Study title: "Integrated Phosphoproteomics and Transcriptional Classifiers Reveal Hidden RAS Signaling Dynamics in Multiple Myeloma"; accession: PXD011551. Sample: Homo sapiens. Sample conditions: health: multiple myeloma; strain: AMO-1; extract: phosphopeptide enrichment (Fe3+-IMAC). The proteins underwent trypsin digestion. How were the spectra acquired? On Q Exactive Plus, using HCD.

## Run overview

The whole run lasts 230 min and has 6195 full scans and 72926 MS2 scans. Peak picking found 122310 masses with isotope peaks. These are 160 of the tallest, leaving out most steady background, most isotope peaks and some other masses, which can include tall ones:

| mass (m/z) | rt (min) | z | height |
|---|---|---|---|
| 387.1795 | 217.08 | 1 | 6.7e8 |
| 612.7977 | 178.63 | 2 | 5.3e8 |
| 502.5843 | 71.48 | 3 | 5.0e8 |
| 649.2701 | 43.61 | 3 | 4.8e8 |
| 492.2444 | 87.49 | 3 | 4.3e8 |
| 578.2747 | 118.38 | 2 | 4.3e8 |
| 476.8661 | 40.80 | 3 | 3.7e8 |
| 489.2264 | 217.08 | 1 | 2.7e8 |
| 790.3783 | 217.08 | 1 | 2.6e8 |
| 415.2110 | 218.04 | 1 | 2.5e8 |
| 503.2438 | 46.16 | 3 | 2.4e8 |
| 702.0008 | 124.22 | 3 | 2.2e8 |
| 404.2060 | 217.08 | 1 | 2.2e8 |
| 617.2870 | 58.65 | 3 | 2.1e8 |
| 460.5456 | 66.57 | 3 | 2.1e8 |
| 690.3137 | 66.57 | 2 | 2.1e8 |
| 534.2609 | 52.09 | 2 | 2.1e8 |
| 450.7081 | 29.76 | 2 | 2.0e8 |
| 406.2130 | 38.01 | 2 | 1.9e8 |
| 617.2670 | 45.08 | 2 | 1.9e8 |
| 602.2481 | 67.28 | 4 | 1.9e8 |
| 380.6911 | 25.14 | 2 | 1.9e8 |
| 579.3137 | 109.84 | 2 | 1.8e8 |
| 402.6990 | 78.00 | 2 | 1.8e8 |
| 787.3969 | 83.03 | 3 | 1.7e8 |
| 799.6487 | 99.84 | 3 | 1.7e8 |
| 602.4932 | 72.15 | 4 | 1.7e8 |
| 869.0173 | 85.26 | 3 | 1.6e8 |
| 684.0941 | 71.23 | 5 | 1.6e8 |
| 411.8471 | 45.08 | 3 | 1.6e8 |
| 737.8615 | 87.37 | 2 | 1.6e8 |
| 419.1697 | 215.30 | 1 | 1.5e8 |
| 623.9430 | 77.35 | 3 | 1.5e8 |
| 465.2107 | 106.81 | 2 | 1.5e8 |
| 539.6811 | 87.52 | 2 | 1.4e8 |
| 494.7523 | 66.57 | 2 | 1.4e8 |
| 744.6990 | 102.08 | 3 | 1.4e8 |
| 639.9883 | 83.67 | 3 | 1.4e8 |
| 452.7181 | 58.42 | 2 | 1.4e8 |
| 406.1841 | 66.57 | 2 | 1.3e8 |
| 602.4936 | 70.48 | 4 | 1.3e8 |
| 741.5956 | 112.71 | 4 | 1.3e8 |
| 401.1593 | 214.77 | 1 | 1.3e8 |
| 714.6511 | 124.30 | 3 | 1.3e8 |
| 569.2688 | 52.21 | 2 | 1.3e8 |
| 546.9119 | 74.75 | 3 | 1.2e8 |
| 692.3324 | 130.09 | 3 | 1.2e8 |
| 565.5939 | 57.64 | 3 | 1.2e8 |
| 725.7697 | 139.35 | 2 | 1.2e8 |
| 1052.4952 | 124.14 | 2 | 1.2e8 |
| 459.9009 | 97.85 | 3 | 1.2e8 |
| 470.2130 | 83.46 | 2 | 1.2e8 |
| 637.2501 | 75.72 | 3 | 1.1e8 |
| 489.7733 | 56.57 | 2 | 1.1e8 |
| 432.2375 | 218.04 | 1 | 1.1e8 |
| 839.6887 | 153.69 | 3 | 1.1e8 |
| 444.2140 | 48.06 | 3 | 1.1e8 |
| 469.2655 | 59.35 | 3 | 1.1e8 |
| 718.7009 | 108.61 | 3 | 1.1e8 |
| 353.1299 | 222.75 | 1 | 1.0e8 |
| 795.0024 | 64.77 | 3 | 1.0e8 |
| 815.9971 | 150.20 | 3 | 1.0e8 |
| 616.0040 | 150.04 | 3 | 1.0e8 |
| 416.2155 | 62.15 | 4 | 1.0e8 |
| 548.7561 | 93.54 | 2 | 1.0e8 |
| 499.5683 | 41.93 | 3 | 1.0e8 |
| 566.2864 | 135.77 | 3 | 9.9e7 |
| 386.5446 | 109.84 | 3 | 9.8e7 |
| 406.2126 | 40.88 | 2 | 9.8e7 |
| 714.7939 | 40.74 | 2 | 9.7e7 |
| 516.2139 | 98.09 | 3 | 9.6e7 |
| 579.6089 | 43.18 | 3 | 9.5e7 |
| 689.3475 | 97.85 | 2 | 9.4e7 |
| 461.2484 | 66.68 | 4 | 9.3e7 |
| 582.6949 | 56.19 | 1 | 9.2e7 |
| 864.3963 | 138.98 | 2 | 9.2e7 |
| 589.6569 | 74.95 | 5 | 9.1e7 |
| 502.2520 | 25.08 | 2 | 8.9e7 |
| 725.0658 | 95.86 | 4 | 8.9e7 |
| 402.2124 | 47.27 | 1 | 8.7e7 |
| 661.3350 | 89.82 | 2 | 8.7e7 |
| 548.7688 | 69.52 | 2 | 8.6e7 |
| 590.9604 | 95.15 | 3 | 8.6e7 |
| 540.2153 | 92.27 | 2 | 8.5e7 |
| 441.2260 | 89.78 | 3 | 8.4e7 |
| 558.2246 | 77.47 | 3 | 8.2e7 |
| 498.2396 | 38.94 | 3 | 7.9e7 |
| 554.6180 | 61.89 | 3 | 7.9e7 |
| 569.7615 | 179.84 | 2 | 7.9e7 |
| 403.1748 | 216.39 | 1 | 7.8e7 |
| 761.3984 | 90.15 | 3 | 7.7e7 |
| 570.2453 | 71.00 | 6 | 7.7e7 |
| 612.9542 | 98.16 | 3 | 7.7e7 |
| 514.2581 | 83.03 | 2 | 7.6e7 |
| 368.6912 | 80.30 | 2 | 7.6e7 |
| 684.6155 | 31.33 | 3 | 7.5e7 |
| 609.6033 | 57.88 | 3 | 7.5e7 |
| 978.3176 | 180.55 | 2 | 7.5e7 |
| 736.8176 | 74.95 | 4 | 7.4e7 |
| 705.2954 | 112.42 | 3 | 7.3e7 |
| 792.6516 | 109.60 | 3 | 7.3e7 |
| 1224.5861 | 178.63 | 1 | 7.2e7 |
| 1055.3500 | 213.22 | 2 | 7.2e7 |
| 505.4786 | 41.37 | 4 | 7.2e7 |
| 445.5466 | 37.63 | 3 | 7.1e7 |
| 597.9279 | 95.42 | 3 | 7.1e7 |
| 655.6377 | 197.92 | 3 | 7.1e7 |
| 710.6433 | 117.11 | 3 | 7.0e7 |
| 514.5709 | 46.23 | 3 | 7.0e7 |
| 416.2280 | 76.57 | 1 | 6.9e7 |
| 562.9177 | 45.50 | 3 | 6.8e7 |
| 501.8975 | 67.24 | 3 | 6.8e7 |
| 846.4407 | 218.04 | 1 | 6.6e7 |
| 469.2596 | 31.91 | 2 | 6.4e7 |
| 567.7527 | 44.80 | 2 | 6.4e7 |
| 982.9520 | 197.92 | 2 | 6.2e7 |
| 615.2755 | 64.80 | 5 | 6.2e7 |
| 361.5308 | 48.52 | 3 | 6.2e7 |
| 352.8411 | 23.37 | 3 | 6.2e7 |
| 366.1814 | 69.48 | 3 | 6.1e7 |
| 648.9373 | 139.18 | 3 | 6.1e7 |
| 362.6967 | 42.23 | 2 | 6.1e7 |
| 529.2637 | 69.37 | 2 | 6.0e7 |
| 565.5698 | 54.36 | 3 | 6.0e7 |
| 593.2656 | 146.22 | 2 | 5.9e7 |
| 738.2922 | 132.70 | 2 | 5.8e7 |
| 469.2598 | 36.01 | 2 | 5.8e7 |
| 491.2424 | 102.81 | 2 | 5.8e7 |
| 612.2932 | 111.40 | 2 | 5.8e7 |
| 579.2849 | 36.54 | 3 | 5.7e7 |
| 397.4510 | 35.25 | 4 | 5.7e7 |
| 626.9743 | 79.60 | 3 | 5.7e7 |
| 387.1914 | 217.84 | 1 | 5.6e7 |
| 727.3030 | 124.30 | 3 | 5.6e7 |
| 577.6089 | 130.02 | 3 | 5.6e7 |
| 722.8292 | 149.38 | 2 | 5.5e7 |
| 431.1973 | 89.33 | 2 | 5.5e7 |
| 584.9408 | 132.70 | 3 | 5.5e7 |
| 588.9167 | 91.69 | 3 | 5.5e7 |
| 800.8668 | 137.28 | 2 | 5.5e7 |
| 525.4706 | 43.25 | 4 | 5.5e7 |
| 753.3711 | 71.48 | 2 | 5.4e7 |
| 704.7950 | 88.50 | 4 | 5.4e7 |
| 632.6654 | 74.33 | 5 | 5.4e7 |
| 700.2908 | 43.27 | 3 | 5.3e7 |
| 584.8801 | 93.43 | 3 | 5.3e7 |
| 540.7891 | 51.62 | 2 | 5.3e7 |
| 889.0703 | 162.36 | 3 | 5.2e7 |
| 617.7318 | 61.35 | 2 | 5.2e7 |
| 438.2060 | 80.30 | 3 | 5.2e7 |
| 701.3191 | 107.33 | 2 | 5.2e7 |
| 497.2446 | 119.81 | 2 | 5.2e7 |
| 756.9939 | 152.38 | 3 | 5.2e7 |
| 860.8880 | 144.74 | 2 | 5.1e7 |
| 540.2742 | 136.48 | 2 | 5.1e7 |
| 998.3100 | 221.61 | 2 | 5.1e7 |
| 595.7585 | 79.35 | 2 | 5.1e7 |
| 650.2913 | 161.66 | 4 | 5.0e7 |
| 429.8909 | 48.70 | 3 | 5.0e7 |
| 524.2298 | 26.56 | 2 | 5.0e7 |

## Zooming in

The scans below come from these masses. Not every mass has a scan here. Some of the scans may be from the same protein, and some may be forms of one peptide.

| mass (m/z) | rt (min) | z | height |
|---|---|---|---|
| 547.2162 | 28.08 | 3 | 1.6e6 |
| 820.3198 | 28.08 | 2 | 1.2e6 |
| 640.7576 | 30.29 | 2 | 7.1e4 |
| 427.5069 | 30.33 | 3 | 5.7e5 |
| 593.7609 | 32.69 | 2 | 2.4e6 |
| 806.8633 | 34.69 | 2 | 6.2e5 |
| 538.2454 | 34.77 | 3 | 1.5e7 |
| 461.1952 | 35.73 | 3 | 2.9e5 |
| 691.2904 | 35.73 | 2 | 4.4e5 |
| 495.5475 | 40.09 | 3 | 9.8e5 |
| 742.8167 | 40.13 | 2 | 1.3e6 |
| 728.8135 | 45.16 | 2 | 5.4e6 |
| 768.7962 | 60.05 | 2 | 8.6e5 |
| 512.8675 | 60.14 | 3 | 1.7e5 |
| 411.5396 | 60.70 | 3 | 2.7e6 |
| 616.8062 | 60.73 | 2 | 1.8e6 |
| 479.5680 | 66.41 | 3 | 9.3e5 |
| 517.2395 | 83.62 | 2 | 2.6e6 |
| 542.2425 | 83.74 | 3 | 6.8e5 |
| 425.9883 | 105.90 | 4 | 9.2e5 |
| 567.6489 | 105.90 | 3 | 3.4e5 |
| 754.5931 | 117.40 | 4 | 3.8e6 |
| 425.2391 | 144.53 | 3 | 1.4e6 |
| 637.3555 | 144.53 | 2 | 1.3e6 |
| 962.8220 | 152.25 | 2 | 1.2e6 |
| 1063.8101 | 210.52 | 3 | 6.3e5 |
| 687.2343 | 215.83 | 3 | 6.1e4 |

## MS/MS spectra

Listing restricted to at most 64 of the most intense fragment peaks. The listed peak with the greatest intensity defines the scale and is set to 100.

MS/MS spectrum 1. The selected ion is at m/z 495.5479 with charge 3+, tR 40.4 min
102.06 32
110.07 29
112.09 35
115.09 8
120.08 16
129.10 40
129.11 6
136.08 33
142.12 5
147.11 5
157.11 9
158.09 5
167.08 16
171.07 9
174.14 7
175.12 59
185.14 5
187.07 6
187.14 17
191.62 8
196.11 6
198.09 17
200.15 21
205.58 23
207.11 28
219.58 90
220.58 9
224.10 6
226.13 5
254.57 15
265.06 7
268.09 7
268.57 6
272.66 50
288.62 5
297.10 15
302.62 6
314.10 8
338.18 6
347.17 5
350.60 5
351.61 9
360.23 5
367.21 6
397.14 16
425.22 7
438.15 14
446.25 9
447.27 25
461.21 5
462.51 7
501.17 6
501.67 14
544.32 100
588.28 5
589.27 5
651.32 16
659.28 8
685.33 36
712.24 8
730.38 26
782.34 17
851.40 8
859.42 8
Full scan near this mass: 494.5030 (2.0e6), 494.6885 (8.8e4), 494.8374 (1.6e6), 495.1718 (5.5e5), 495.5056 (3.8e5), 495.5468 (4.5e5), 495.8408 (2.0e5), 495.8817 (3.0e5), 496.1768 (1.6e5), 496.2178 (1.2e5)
Peptide matches:
* LT[Phospho]SDEEGEPSGKR (0.55)
* LTS[Phospho]DEEGEPSGKR (0.45)
Fragment annotation for the leading candidate:
immonium E: 102.06
immonium R-NH3: 112.09
immonium R: 129.11
y1-H2O+: 157.11
y1-NH3+: 158.09
y1+: 175.12
y5++: 272.66
y3+: 360.23
y4+: 447.27
y5+: 544.32
y7+: 730.38
y8+: 859.42

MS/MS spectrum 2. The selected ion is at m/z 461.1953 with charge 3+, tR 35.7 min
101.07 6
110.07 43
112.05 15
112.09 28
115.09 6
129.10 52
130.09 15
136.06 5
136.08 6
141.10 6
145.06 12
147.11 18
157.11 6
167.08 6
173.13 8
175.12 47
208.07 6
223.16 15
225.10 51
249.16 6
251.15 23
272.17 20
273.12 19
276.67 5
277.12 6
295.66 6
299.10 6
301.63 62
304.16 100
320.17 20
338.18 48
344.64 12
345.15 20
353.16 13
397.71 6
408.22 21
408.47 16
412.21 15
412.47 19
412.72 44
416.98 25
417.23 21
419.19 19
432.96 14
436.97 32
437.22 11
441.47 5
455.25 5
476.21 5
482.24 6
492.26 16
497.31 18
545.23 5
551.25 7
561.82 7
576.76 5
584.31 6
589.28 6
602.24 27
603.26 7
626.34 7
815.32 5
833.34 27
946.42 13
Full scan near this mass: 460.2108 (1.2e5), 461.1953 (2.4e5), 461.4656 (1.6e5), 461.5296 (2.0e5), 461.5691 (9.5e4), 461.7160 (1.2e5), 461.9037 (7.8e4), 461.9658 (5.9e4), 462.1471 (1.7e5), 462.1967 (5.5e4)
Peptide matches:
* ISHLSGSGS[Phospho]GDER (0.98)
Fragment annotation:
immonium H: 110.07
immonium R-NH3: 112.09
internal SG: 145.06
y1-H2O+: 157.11
a2+: 173.13
y1+: 175.12
internal HL-CO: 223.16
internal SH: 225.10
internal HL: 251.15
y5-H3PO4++: 273.12
y6-H3PO4++: 301.63
y2+: 304.16
b3-H2O+: 320.17
b3+: 338.18
y7-H3PO4++: 345.15
y3+: 419.19
y4+: 476.21
y5-H3PO4+: 545.23
y9-H3PO4+: 833.34
y10-H3PO4+: 946.42

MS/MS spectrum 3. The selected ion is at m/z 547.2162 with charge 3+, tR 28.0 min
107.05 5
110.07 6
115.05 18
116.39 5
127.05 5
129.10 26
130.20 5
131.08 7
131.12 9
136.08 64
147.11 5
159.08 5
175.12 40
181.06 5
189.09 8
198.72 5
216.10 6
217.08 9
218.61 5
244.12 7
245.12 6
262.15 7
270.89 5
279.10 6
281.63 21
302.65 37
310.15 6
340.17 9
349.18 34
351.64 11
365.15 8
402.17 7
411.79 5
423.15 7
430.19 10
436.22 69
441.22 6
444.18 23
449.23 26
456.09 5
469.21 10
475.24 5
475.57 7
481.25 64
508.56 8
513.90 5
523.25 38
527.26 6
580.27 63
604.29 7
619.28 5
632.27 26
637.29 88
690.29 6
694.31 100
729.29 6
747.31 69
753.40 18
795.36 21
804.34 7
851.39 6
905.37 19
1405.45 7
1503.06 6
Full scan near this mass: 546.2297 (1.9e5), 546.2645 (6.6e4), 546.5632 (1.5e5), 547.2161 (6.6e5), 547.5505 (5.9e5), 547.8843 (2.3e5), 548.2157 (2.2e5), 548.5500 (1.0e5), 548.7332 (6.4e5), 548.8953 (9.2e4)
Peptide matches:
* GGS[Phospho]REYDTGGGSSSSR (0.99)
Fragment annotation:
b2+: 115.05
internal TG-CO: 131.08
immonium Y: 136.08
internal TG: 159.08
y1+: 175.12
internal DT-CO: 189.09
internal TGG: 216.10
internal DT: 217.08
y4++: 218.61
y2-NH3+: 245.12
y2+: 262.15
internal YD: 279.10
y6-H2O++: 281.63
y7-H2O++: 310.15
b4-H3PO4+: 340.17
y3+: 349.18
b7++: 423.15
y4+: 436.22
b5-H3PO4+: 469.21
y5+: 523.25
y6+: 580.27
y7-H2O+: 619.28
b6-H3PO4+: 632.27
y7+: 637.29
y8+: 694.31
b7-H3PO4+: 747.31
y9+: 795.36
b9-H3PO4+: 905.37

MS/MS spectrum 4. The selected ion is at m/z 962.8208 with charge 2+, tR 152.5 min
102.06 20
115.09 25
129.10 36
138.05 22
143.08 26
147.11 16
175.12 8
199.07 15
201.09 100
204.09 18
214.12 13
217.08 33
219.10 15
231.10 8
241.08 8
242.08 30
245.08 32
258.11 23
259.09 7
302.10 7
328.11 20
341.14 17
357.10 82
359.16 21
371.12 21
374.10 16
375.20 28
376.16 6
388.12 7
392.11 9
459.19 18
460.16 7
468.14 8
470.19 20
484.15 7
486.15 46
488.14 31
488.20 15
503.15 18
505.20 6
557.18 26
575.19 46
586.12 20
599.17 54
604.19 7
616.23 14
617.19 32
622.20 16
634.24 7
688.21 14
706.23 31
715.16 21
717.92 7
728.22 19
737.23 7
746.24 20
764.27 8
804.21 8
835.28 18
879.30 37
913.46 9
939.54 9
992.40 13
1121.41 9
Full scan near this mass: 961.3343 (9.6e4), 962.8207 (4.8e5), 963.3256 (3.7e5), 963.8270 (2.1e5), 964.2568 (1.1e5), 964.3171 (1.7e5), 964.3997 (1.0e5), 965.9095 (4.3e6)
Peptide matches:
* AADTEEM[Oxidation]DIEMDS[Phospho]GDEA (0.99)
Fragment annotation:
immonium E: 102.06
a2+: 115.09
b2+: 143.08
y2-H2O+: 201.09
y2+: 219.10
b3+: 258.11
internal GDE: 302.10
b4-H2O+: 341.14
b4+: 359.16
internal EM[Oxidation]D-H2O: 374.10
internal EM[Oxidation]D: 392.11
y5-H3PO4+: 460.16
b5-H2O+: 470.19
b5+: 488.20
internal EM[Oxidation]DI: 505.20
y6-H3PO4+: 575.19
y7-H3PO4+: 706.23
b7+: 764.27
y7+: 804.21
y8-H3PO4+: 835.28
b8+: 879.30
b9+: 992.40
b10+: 1121.41

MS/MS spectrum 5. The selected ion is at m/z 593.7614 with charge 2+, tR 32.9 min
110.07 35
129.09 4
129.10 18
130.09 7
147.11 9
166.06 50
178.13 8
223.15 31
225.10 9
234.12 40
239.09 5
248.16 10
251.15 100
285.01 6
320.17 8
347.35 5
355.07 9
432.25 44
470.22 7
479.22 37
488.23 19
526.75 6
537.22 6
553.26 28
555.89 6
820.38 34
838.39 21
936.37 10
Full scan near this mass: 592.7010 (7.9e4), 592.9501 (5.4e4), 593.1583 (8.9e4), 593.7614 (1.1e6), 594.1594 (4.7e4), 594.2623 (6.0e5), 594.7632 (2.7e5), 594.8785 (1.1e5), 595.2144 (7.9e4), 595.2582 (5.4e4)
Peptide matches:
* LHS[Phospho]YSSPSTK (0.45)
* LHSYSS[Phospho]PSTK (0.40)
* LHSYS[Phospho]SPSTK (0.10)
Fragment annotation for the leading candidate:
immonium H: 110.07
y1-H2O+: 129.10
y1-NH3+: 130.09
y1+: 147.11
a2+: 223.15
y2+: 248.16
b2+: 251.15
b3-H3PO4+: 320.17
y4+: 432.25
y9-H3PO4++: 488.23
y9++: 537.22
y8-H3PO4+: 838.39
y8+: 936.37

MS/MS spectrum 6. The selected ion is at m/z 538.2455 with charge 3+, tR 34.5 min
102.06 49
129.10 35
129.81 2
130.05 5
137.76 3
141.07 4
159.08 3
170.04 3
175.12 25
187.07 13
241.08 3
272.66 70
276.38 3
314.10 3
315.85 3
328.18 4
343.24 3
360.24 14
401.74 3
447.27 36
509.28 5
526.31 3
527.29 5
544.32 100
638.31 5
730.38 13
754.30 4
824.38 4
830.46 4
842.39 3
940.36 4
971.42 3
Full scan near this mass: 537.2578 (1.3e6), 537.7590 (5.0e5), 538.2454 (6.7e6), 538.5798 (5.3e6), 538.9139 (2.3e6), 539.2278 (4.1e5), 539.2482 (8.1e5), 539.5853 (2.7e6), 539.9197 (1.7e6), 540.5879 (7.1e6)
Peptide matches:
* KLTS[Phospho]DEEGEPSGKR (0.90)
* KLT[Phospho]SDEEGEPSGKR (0.05)
Fragment annotation for the leading candidate:
immonium E: 102.06
internal EG-CO: 159.08
y1+: 175.12
internal EG: 187.07
y5++: 272.66
y6-H2O++: 328.18
b3+: 343.24
y3+: 360.24
y4+: 447.27
y5-H2O+: 526.31
b5-H3PO4+: 527.29
y5+: 544.32
y7+: 730.38
b6+: 754.30
b8-H3PO4+: 842.39
b8+: 940.36

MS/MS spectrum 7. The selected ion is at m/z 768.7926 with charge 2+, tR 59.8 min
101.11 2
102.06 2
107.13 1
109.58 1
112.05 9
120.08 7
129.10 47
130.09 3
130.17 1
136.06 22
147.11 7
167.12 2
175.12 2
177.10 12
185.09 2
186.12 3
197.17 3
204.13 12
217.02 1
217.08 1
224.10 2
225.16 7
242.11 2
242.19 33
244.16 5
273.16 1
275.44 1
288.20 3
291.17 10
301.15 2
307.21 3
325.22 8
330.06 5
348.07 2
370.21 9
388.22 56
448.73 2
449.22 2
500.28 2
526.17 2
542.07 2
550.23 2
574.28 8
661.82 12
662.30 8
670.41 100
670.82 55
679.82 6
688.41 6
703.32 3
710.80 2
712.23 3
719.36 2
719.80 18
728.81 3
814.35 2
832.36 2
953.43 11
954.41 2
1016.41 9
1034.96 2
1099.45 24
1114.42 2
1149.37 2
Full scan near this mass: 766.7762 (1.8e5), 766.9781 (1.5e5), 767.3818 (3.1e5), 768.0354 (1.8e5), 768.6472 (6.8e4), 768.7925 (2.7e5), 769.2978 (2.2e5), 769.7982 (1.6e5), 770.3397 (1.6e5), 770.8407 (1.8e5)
Peptide matches:
* KLT[Phospho]S[Phospho]DEEGEPSGK (0.90)
Fragment annotation:
a1+: 101.11
immonium E: 102.06
y1-H2O+: 129.10
y1-NH3+: 130.09
y1+: 147.11
y2-H2O+: 186.12
y2+: 204.13
internal PSG-H2O: 224.10
b2-NH3+: 225.16
internal PSG: 242.11
b2+: 242.19
y3-H2O+: 273.16
y3+: 291.17
b3-H3PO4+: 325.22
y4-H2O+: 370.21
y4+: 388.22
y6+: 574.28
y7+: 703.32
prec-H3PO4++: 719.80
y8-H2O+: 814.35
y8+: 832.36
y10-H3PO4+: 1016.41
b9+: 1149.37

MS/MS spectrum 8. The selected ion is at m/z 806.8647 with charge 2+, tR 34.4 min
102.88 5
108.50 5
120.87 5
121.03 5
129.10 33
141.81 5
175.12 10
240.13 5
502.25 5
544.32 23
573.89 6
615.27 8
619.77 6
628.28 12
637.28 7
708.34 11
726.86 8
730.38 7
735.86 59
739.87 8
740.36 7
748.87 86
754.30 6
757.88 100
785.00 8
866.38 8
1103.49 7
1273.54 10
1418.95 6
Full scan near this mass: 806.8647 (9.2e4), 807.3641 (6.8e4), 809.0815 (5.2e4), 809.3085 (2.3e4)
The same neutral mass as scan 6, at another charge and at about the same time. The peaks in common include that scan's b6+, y1+, y5+ and y7+.
Peptide matches:
* KLTS[Phospho]DEEGEPSGKR (0.75)
* KLT[Phospho]SDEEGEPSGKR (0.15)
Fragment annotation for the leading candidate:
y1+: 175.12
y5+: 544.32
y12-H3PO4++: 637.28
y7+: 730.38
b6+: 754.30
prec-H3PO4++: 757.88
y10+: 1103.49

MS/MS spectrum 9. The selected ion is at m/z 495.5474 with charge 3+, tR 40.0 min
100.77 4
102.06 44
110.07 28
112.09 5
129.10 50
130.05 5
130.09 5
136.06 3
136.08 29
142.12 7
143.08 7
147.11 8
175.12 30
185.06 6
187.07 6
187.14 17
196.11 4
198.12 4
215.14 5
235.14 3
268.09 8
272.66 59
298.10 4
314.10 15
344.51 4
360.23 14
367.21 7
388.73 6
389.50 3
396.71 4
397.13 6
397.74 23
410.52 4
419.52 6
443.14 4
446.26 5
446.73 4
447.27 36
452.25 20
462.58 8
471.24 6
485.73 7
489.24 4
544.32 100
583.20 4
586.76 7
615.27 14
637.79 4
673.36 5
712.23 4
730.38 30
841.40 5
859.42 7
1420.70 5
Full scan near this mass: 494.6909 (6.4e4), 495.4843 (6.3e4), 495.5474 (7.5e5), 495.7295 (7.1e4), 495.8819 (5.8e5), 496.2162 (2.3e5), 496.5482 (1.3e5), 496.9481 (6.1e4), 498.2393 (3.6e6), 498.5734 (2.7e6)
Relative to scan 6, the neutral mass is about 128.09 Da lighter. Recurring here: that scan's y1+, y3+, y4+, y5+, y5++ and y7+. Moved by the same mass: that scan's b3+ to 215.14 (b2+ here).
Peptide matches:
* LTS[Phospho]DEEGEPSGKR (0.98)
Fragment annotation:
immonium E: 102.06
immonium R-NH3: 112.09
y1+: 175.12
internal EG: 187.07
a2+: 187.14
b2+: 215.14
y5++: 272.66
y3+: 360.23
y4+: 447.27
y9-H2O++: 485.73
y5+: 544.32
y11-H3PO4++: 586.76
y6+: 673.36
y7+: 730.38
y8+: 859.42

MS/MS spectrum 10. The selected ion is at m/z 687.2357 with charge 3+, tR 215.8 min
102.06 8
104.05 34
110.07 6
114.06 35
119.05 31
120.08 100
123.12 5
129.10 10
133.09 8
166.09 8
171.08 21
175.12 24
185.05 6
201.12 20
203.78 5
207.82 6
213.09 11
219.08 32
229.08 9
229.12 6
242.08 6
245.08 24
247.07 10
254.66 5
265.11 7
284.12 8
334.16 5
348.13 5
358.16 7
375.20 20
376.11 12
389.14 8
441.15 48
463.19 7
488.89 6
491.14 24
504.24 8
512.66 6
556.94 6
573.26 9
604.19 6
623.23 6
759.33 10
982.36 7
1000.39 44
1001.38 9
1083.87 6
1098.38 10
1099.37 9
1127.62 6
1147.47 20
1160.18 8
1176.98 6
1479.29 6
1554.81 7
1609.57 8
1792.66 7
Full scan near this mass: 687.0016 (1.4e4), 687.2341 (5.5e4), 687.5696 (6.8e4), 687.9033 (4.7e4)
Peptide matches:
* [Acetyl]-ADMEDLFGS[Phospho]DADS[Phospho]EAER (0.99)
Fragment annotation:
immonium E: 102.06
immonium M: 104.05
b1+: 114.06
immonium F: 120.08
y1+: 175.12
b2+: 229.08
y3+: 375.20
internal DME: 376.11
internal DMED: 491.14
y4+: 504.24
y5-H3PO4+: 573.26
b5+: 604.19
y11-H3PO4++: 623.23
y7-H3PO4+: 759.33
y10-H3PO4+: 1098.38

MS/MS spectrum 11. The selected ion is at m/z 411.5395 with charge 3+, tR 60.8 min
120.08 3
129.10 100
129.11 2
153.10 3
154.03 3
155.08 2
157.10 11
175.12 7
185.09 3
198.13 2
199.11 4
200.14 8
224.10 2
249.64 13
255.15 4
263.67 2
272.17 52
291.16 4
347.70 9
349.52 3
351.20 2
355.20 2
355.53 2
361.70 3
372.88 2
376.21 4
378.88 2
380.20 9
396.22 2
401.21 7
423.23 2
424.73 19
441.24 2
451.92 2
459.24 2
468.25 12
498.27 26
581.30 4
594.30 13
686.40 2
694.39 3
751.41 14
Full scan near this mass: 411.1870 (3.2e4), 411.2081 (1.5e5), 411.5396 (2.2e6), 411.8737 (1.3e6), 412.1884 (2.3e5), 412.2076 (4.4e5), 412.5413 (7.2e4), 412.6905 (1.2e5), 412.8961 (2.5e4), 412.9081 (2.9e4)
Peptide matches:
* AKSPGLT[Phospho]PEPR (0.99)
Fragment annotation:
internal PG: 155.08
internal SP-CO: 157.10
y1+: 175.12
internal SP: 185.09
b2+: 200.14
y4++: 249.64
y2-NH3+: 255.15
y2+: 272.17
y5-H3PO4++: 291.16
y6-H3PO4++: 347.70
internal SPGL: 355.20
y7-H3PO4++: 376.21
prec-H3PO4+++: 378.88
y3+: 401.21
b5-H2O+: 423.23
y8-H3PO4++: 424.73
b5+: 441.24
y9-H3PO4++: 468.25
y4+: 498.27
y5-H3PO4+: 581.30
y6-H3PO4+: 694.39
y7-H3PO4+: 751.41

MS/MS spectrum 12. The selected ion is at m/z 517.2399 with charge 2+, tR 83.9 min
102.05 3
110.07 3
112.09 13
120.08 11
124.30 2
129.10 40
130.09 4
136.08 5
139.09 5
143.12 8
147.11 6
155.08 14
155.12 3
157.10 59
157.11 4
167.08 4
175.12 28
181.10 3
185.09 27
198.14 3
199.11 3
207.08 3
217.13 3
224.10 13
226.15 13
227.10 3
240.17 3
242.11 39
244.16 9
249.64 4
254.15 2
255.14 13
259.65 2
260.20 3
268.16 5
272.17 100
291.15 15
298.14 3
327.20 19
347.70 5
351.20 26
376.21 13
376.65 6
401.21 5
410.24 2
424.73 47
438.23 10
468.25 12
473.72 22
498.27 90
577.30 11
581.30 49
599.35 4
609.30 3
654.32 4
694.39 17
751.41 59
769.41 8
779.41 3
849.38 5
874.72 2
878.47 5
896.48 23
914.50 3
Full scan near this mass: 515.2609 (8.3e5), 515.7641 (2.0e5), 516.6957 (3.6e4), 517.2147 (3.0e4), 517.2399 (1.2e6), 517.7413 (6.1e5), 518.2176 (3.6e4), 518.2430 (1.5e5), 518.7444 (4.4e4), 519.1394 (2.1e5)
Relative to scan 11, the neutral mass is about 199.13 Da lighter. Recurring here: scan 11's y1+, y2+, y3+, y4+ and y4++. Moved by the same mass: that scan's b5+ to 242.11 (b3+ here).
Peptide matches:
* SPGLT[Phospho]PEPR (0.99)
Fragment annotation:
immonium E: 102.05
immonium R-NH3: 112.09
internal PG: 155.08
a2+: 157.10
y1-H2O+: 157.11
b2-H2O+: 167.08
y1+: 175.12
b2+: 185.09
internal PE-CO: 199.11
b3-H2O+: 224.10
internal PE: 227.10
b3+: 242.11
y4++: 249.64
y2-NH3+: 255.14
internal PGL: 268.16
y2+: 272.17
y5-H3PO4++: 291.15
y6-H3PO4++: 347.70
y7-H3PO4++: 376.21
y3+: 401.21
y8-H3PO4++: 424.73
b5-H3PO4+: 438.23
prec-H3PO4++: 468.25
y8++: 473.72
y4+: 498.27
y5-H3PO4+: 581.30
y6-H3PO4+: 694.39
y7-H3PO4+: 751.41
y7+: 849.38

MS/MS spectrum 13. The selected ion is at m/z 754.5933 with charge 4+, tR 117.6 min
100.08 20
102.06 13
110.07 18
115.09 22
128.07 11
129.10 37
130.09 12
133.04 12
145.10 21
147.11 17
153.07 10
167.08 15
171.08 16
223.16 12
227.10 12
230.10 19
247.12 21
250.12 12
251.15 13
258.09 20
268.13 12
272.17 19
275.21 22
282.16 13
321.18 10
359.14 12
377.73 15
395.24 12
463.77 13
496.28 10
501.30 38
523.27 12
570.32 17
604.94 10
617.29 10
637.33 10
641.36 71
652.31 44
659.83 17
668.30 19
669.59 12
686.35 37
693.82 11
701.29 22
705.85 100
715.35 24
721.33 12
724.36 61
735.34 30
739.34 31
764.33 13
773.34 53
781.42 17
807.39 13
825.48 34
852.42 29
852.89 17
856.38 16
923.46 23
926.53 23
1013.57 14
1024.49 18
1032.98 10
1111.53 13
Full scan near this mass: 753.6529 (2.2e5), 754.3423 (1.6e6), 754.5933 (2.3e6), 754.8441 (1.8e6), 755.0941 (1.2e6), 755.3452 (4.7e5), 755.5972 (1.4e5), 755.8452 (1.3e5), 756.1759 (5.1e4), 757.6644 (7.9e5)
Peptide matches: no reliable match

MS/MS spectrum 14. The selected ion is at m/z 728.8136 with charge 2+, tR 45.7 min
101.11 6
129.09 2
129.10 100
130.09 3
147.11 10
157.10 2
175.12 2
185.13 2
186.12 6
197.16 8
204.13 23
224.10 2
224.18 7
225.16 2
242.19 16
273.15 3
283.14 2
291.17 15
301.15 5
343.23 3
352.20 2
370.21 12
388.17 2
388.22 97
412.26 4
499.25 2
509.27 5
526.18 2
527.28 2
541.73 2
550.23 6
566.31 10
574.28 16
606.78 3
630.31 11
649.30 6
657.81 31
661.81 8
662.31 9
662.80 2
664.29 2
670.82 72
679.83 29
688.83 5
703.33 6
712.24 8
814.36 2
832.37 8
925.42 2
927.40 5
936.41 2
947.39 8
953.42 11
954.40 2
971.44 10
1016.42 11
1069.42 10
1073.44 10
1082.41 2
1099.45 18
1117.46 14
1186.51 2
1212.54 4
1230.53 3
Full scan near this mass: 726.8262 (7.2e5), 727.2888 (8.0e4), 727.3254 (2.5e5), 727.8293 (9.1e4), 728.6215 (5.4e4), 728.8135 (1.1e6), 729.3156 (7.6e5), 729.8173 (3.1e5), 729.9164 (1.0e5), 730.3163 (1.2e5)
Relative to scan 7, this peptide measures about 79.96 Da lighter. Shared peaks include scan 7's b2+, y1+, y2+, y3+, y4+, y6+, y7+ and y8+.
Peptide matches:
* KLTS[Phospho]DEEGEPSGK (0.98)
Fragment annotation:
a1+: 101.11
y1-H2O+: 129.10
y1-NH3+: 130.09
y1+: 147.11
y2-H2O+: 186.12
y2+: 204.13
b2-H2O+: 224.18
b2-NH3+: 225.16
b2+: 242.19
y3-H2O+: 273.15
y3+: 291.17
b3+: 343.23
y4-H2O+: 370.21
y4+: 388.22
b4-H3PO4+: 412.26
y5-H2O+: 499.25
b5-H3PO4+: 527.28
y6+: 574.28
b12-H3PO4++: 606.78
prec-H3PO4++: 679.83
y7+: 703.33
y8-H2O+: 814.36
y8+: 832.37
y9+: 947.39
b9-H3PO4+: 971.44
y10-H3PO4+: 1016.42
y11-H3PO4+: 1117.46
b12-H3PO4+: 1212.54

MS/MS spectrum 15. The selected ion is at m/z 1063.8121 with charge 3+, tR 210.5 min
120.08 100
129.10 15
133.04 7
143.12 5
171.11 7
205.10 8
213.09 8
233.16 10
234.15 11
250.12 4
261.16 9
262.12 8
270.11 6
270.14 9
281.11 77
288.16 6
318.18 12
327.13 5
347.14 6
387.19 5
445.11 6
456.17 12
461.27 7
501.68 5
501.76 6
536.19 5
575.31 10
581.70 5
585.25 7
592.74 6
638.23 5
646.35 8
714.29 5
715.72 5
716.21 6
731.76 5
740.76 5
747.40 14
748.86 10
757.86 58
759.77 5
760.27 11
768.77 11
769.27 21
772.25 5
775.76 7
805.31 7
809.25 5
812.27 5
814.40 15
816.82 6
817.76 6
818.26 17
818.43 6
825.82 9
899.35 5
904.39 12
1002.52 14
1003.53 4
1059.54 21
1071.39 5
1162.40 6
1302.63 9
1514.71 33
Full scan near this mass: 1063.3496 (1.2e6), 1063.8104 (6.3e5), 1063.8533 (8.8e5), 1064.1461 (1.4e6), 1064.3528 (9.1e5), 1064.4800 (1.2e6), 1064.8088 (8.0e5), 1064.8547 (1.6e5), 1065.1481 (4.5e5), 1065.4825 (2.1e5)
Peptide matches:
* NYS[Phospho]PTEMVC[Carbamidomethyl]ISSLLPDGGEGPSATANGGLSK (0.98)
Fragment annotation:
y1-H2O+: 129.10
immonium C(cam): 133.04
y2+: 234.15
a2+: 250.12
internal PDG: 270.11
internal ISS-H2O: 270.14
internal ISS: 288.16
internal PDGG: 327.13
b3-H3PO4+: 347.14
b3+: 445.11
y5+: 461.27
y11++: 501.76
y6+: 575.31
y7+: 646.35
y8+: 747.40
y17-H2O++: 748.86
y17++: 757.86
b6+: 772.25
b7-H3PO4+: 805.31
y18++: 814.40
y9+: 818.43
b8-H3PO4+: 904.39
y11+: 1002.52
y12+: 1059.54
b9+: 1162.40
y15+: 1302.63
y17+: 1514.71

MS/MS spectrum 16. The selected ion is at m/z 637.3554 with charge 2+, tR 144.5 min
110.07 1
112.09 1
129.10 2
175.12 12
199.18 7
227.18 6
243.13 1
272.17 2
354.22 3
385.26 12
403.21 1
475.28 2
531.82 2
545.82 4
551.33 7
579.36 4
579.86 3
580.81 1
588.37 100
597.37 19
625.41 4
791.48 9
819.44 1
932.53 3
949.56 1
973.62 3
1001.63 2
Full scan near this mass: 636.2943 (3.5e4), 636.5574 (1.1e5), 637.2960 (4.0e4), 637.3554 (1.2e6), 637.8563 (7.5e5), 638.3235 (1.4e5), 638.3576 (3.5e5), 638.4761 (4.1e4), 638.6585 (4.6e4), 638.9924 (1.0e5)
Peptide matches:
* LLLERPS[Phospho]PIR (0.99)
Fragment annotation:
immonium R-NH3: 112.09
y1+: 175.12
a2+: 199.18
b2+: 227.18
internal LE: 243.13
y6-H3PO4++: 354.22
y3+: 385.26
y6++: 403.21
y8-H3PO4++: 475.28
y9-H3PO4++: 531.82
y5-H3PO4+: 551.33
y9++: 580.81
prec-H3PO4++: 588.37
b5+: 625.41
b7-H3PO4+: 791.48
y8-H3PO4+: 949.56

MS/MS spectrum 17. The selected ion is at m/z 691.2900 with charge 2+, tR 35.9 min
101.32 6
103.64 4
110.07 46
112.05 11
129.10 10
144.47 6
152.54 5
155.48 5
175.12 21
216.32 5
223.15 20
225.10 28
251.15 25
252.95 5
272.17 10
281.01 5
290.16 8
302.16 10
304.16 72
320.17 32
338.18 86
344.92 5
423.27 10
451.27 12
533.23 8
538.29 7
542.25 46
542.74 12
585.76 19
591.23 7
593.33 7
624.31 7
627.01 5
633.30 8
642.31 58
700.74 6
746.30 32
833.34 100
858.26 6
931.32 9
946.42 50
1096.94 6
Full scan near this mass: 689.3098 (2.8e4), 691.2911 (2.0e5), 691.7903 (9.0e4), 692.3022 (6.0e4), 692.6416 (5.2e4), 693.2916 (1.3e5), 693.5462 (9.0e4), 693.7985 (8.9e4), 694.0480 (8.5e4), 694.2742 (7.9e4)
Peptide matches:
* ISHLSGS[Phospho]GSGDER (0.50)
* ISHLSGSGS[Phospho]GDER (0.45)
Fragment annotation for the leading candidate:
immonium H: 110.07
y1+: 175.12
internal HL-CO: 223.15
internal SH: 225.10
internal HL: 251.15
y2+: 304.16
b3-H2O+: 320.17
b3+: 338.18
a4+: 423.27
b4+: 451.27
b5+: 538.29
y11-H3PO4++: 542.25
y12-H3PO4++: 585.76
y11++: 591.23
prec-H3PO4++: 642.31
y8-H3PO4+: 746.30
y9-H3PO4+: 833.34
y9+: 931.32
y10-H3PO4+: 946.42

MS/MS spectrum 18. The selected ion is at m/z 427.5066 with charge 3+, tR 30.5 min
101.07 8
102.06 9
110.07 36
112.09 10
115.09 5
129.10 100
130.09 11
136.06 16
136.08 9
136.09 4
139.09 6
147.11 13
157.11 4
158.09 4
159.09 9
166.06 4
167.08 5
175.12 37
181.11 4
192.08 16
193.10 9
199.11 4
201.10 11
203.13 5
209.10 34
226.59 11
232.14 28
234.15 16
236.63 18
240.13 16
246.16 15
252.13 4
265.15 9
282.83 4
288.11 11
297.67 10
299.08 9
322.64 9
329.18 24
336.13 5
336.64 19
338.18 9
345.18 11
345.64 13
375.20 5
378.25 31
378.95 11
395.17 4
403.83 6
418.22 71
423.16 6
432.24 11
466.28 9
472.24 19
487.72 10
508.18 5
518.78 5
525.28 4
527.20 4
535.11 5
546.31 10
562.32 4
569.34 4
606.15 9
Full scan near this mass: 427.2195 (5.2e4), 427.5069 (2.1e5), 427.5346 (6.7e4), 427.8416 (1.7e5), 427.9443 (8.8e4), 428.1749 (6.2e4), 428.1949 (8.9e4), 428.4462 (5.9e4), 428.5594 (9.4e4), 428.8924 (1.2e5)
Peptide matches:
* AHS[Phospho]DDEKWGR (0.99)
Fragment annotation:
immonium E: 102.06
immonium H: 110.07
immonium R-NH3: 112.09
y1-H2O+: 157.11
y1-NH3+: 158.09
immonium W: 159.09
y1+: 175.12
a2+: 181.11
y3-NH3++: 201.10
b2+: 209.10
y2+: 232.14
y4-NH3++: 265.15
y5-H2O++: 329.18
y5++: 338.18
y9+++: 403.83
y3+: 418.22
y8-H3PO4++: 487.72
b5-H3PO4+: 508.18
internal HS[Phospho]DD: 535.11
y4+: 546.31
b5+: 606.15

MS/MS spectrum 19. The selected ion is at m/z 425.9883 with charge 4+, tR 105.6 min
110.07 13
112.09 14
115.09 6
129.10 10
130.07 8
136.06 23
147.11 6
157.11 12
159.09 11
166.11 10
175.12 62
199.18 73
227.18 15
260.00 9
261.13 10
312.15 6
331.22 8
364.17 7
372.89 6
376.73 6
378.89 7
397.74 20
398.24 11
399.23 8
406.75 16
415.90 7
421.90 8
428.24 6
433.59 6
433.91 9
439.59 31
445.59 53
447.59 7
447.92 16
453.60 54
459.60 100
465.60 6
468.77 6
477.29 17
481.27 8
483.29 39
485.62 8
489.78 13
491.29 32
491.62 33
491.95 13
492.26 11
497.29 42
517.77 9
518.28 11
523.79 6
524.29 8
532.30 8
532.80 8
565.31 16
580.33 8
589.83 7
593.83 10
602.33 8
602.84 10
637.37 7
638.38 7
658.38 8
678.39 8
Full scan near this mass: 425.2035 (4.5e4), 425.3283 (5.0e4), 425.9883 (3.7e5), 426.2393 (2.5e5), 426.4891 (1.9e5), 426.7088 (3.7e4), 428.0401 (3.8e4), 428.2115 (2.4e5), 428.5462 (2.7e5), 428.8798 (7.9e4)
Peptide matches:
* LLLERPS[Phospho]PIRDRR (0.90)
Fragment annotation:
immonium R-NH3: 112.09
y1-H2O+: 157.11
y2++: 166.11
y1+: 175.12
a2+: 199.18
b2+: 227.18
y2+: 331.22
y6-H2O++: 397.74
internal LER: 399.23
y6++: 406.75
y8-H3PO4++: 489.78
y11+++: 492.26

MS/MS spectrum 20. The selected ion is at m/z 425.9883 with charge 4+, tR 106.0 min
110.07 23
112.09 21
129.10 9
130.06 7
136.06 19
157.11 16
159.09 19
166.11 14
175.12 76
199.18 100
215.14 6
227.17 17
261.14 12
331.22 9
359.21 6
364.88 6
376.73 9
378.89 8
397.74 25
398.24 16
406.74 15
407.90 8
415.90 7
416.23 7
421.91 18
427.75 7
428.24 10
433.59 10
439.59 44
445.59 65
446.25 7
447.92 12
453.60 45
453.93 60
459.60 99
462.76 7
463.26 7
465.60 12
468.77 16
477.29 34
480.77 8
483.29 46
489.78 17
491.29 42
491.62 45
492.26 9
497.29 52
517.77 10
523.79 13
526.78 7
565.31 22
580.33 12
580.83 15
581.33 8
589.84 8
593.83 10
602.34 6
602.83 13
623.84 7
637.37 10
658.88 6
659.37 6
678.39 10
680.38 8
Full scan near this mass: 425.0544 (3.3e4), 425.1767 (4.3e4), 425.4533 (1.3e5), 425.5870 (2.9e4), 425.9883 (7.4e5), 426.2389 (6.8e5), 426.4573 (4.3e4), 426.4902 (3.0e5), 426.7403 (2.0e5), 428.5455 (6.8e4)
Same precursor as scan 19 and at about the same time. Shared peaks include that scan's b2+, y1+, y2+, y2++, y6++ and y11+++.
Peptide matches:
* LLLERPS[Phospho]PIRDRR (0.99)
Fragment annotation:
immonium R-NH3: 112.09
y1-H2O+: 157.11
y2++: 166.11
y1+: 175.12
a2+: 199.18
b2+: 227.17
y2+: 331.22
y6-H2O++: 397.74
y6-NH3++: 398.24
y6++: 406.74
y3-H2O+: 428.24
y3+: 446.25
y8-H3PO4++: 489.78
y11+++: 492.26
y4+: 602.34

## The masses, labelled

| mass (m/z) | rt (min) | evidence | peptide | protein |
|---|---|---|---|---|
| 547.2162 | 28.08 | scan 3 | GGS[Phospho]REYDTGGGSSSSR | RBM15 |
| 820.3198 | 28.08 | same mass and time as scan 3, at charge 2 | GGS[Phospho]REYDTGGGSSSSR | RBM15 |
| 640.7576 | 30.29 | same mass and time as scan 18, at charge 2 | AHS[Phospho]DDEKWGR | LEO1 |
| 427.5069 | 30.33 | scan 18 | AHS[Phospho]DDEKWGR | LEO1 |
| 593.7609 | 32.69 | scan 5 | LHS[Phospho]YSSPSTK (site uncertain) | RBM15 |
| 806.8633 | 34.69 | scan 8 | KLTS[Phospho]DEEGEPSGKR (site uncertain) | LEO1 |
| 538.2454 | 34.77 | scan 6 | KLTS[Phospho]DEEGEPSGKR (site uncertain) | LEO1 |
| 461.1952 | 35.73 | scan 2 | ISHLSGSGS[Phospho]GDER | RBM15 |
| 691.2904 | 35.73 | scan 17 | ISHLSGS[Phospho]GSGDER (site uncertain) | RBM15 |
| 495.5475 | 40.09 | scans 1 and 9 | LTS[Phospho]DEEGEPSGKR | LEO1 |
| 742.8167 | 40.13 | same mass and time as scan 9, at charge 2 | LTS[Phospho]DEEGEPSGKR | LEO1 |
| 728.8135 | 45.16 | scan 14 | KLTS[Phospho]DEEGEPSGK | LEO1 |
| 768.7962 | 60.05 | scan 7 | KLT[Phospho]S[Phospho]DEEGEPSGK | LEO1 |
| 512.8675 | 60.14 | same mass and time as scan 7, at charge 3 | KLT[Phospho]S[Phospho]DEEGEPSGK | LEO1 |
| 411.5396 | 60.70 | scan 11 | AKSPGLT[Phospho]PEPR | SELPLG |
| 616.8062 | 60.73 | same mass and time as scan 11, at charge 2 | AKSPGLT[Phospho]PEPR | SELPLG |
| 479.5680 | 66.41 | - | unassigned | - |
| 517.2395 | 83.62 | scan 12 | SPGLT[Phospho]PEPR | SELPLG |
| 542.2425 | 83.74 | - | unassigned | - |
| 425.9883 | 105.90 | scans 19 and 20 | LLLERPS[Phospho]PIRDRR | RBM15 |
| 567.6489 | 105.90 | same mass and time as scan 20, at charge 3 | LLLERPS[Phospho]PIRDRR | RBM15 |
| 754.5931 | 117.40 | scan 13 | unassigned | - |
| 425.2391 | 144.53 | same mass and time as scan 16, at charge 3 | LLLERPS[Phospho]PIR | RBM15 |
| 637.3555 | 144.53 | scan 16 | LLLERPS[Phospho]PIR | RBM15 |
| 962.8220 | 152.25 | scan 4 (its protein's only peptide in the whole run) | AADTEEM[Oxidation]DIEMDS[Phospho]GDEA | MBD2 (rests on one peptide) |
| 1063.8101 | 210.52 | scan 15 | NYS[Phospho]PTEMVC[Carbamidomethyl]ISSLLPDGGEGPSATANGGLSK | SELPLG |
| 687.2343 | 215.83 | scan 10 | [Acetyl]-ADMEDLFGS[Phospho]DADS[Phospho]EAER | LEO1 |

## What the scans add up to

- Scans 1, 6, 7, 8, 9, 10, 14 and 18: 5 peptides of RNA polymerase-associated protein LEO1 (LEO1, Q8WVC0). These scans cover residues 2-18, 138-147 and 627-640 of its 666 residues.
- Scans 2, 3, 5, 16, 17, 19 and 20: 5 peptides of RNA-binding protein 15 (RBM15, Q96T37). These scans cover residues 107-132, 204-216 and 694-706 of its 977 residues.
- Scans 11, 12 and 15: 3 peptides of P-selectin glycoprotein ligand 1 (SELPLG, Q14242). These scans cover residues 356-397 of its 412 residues.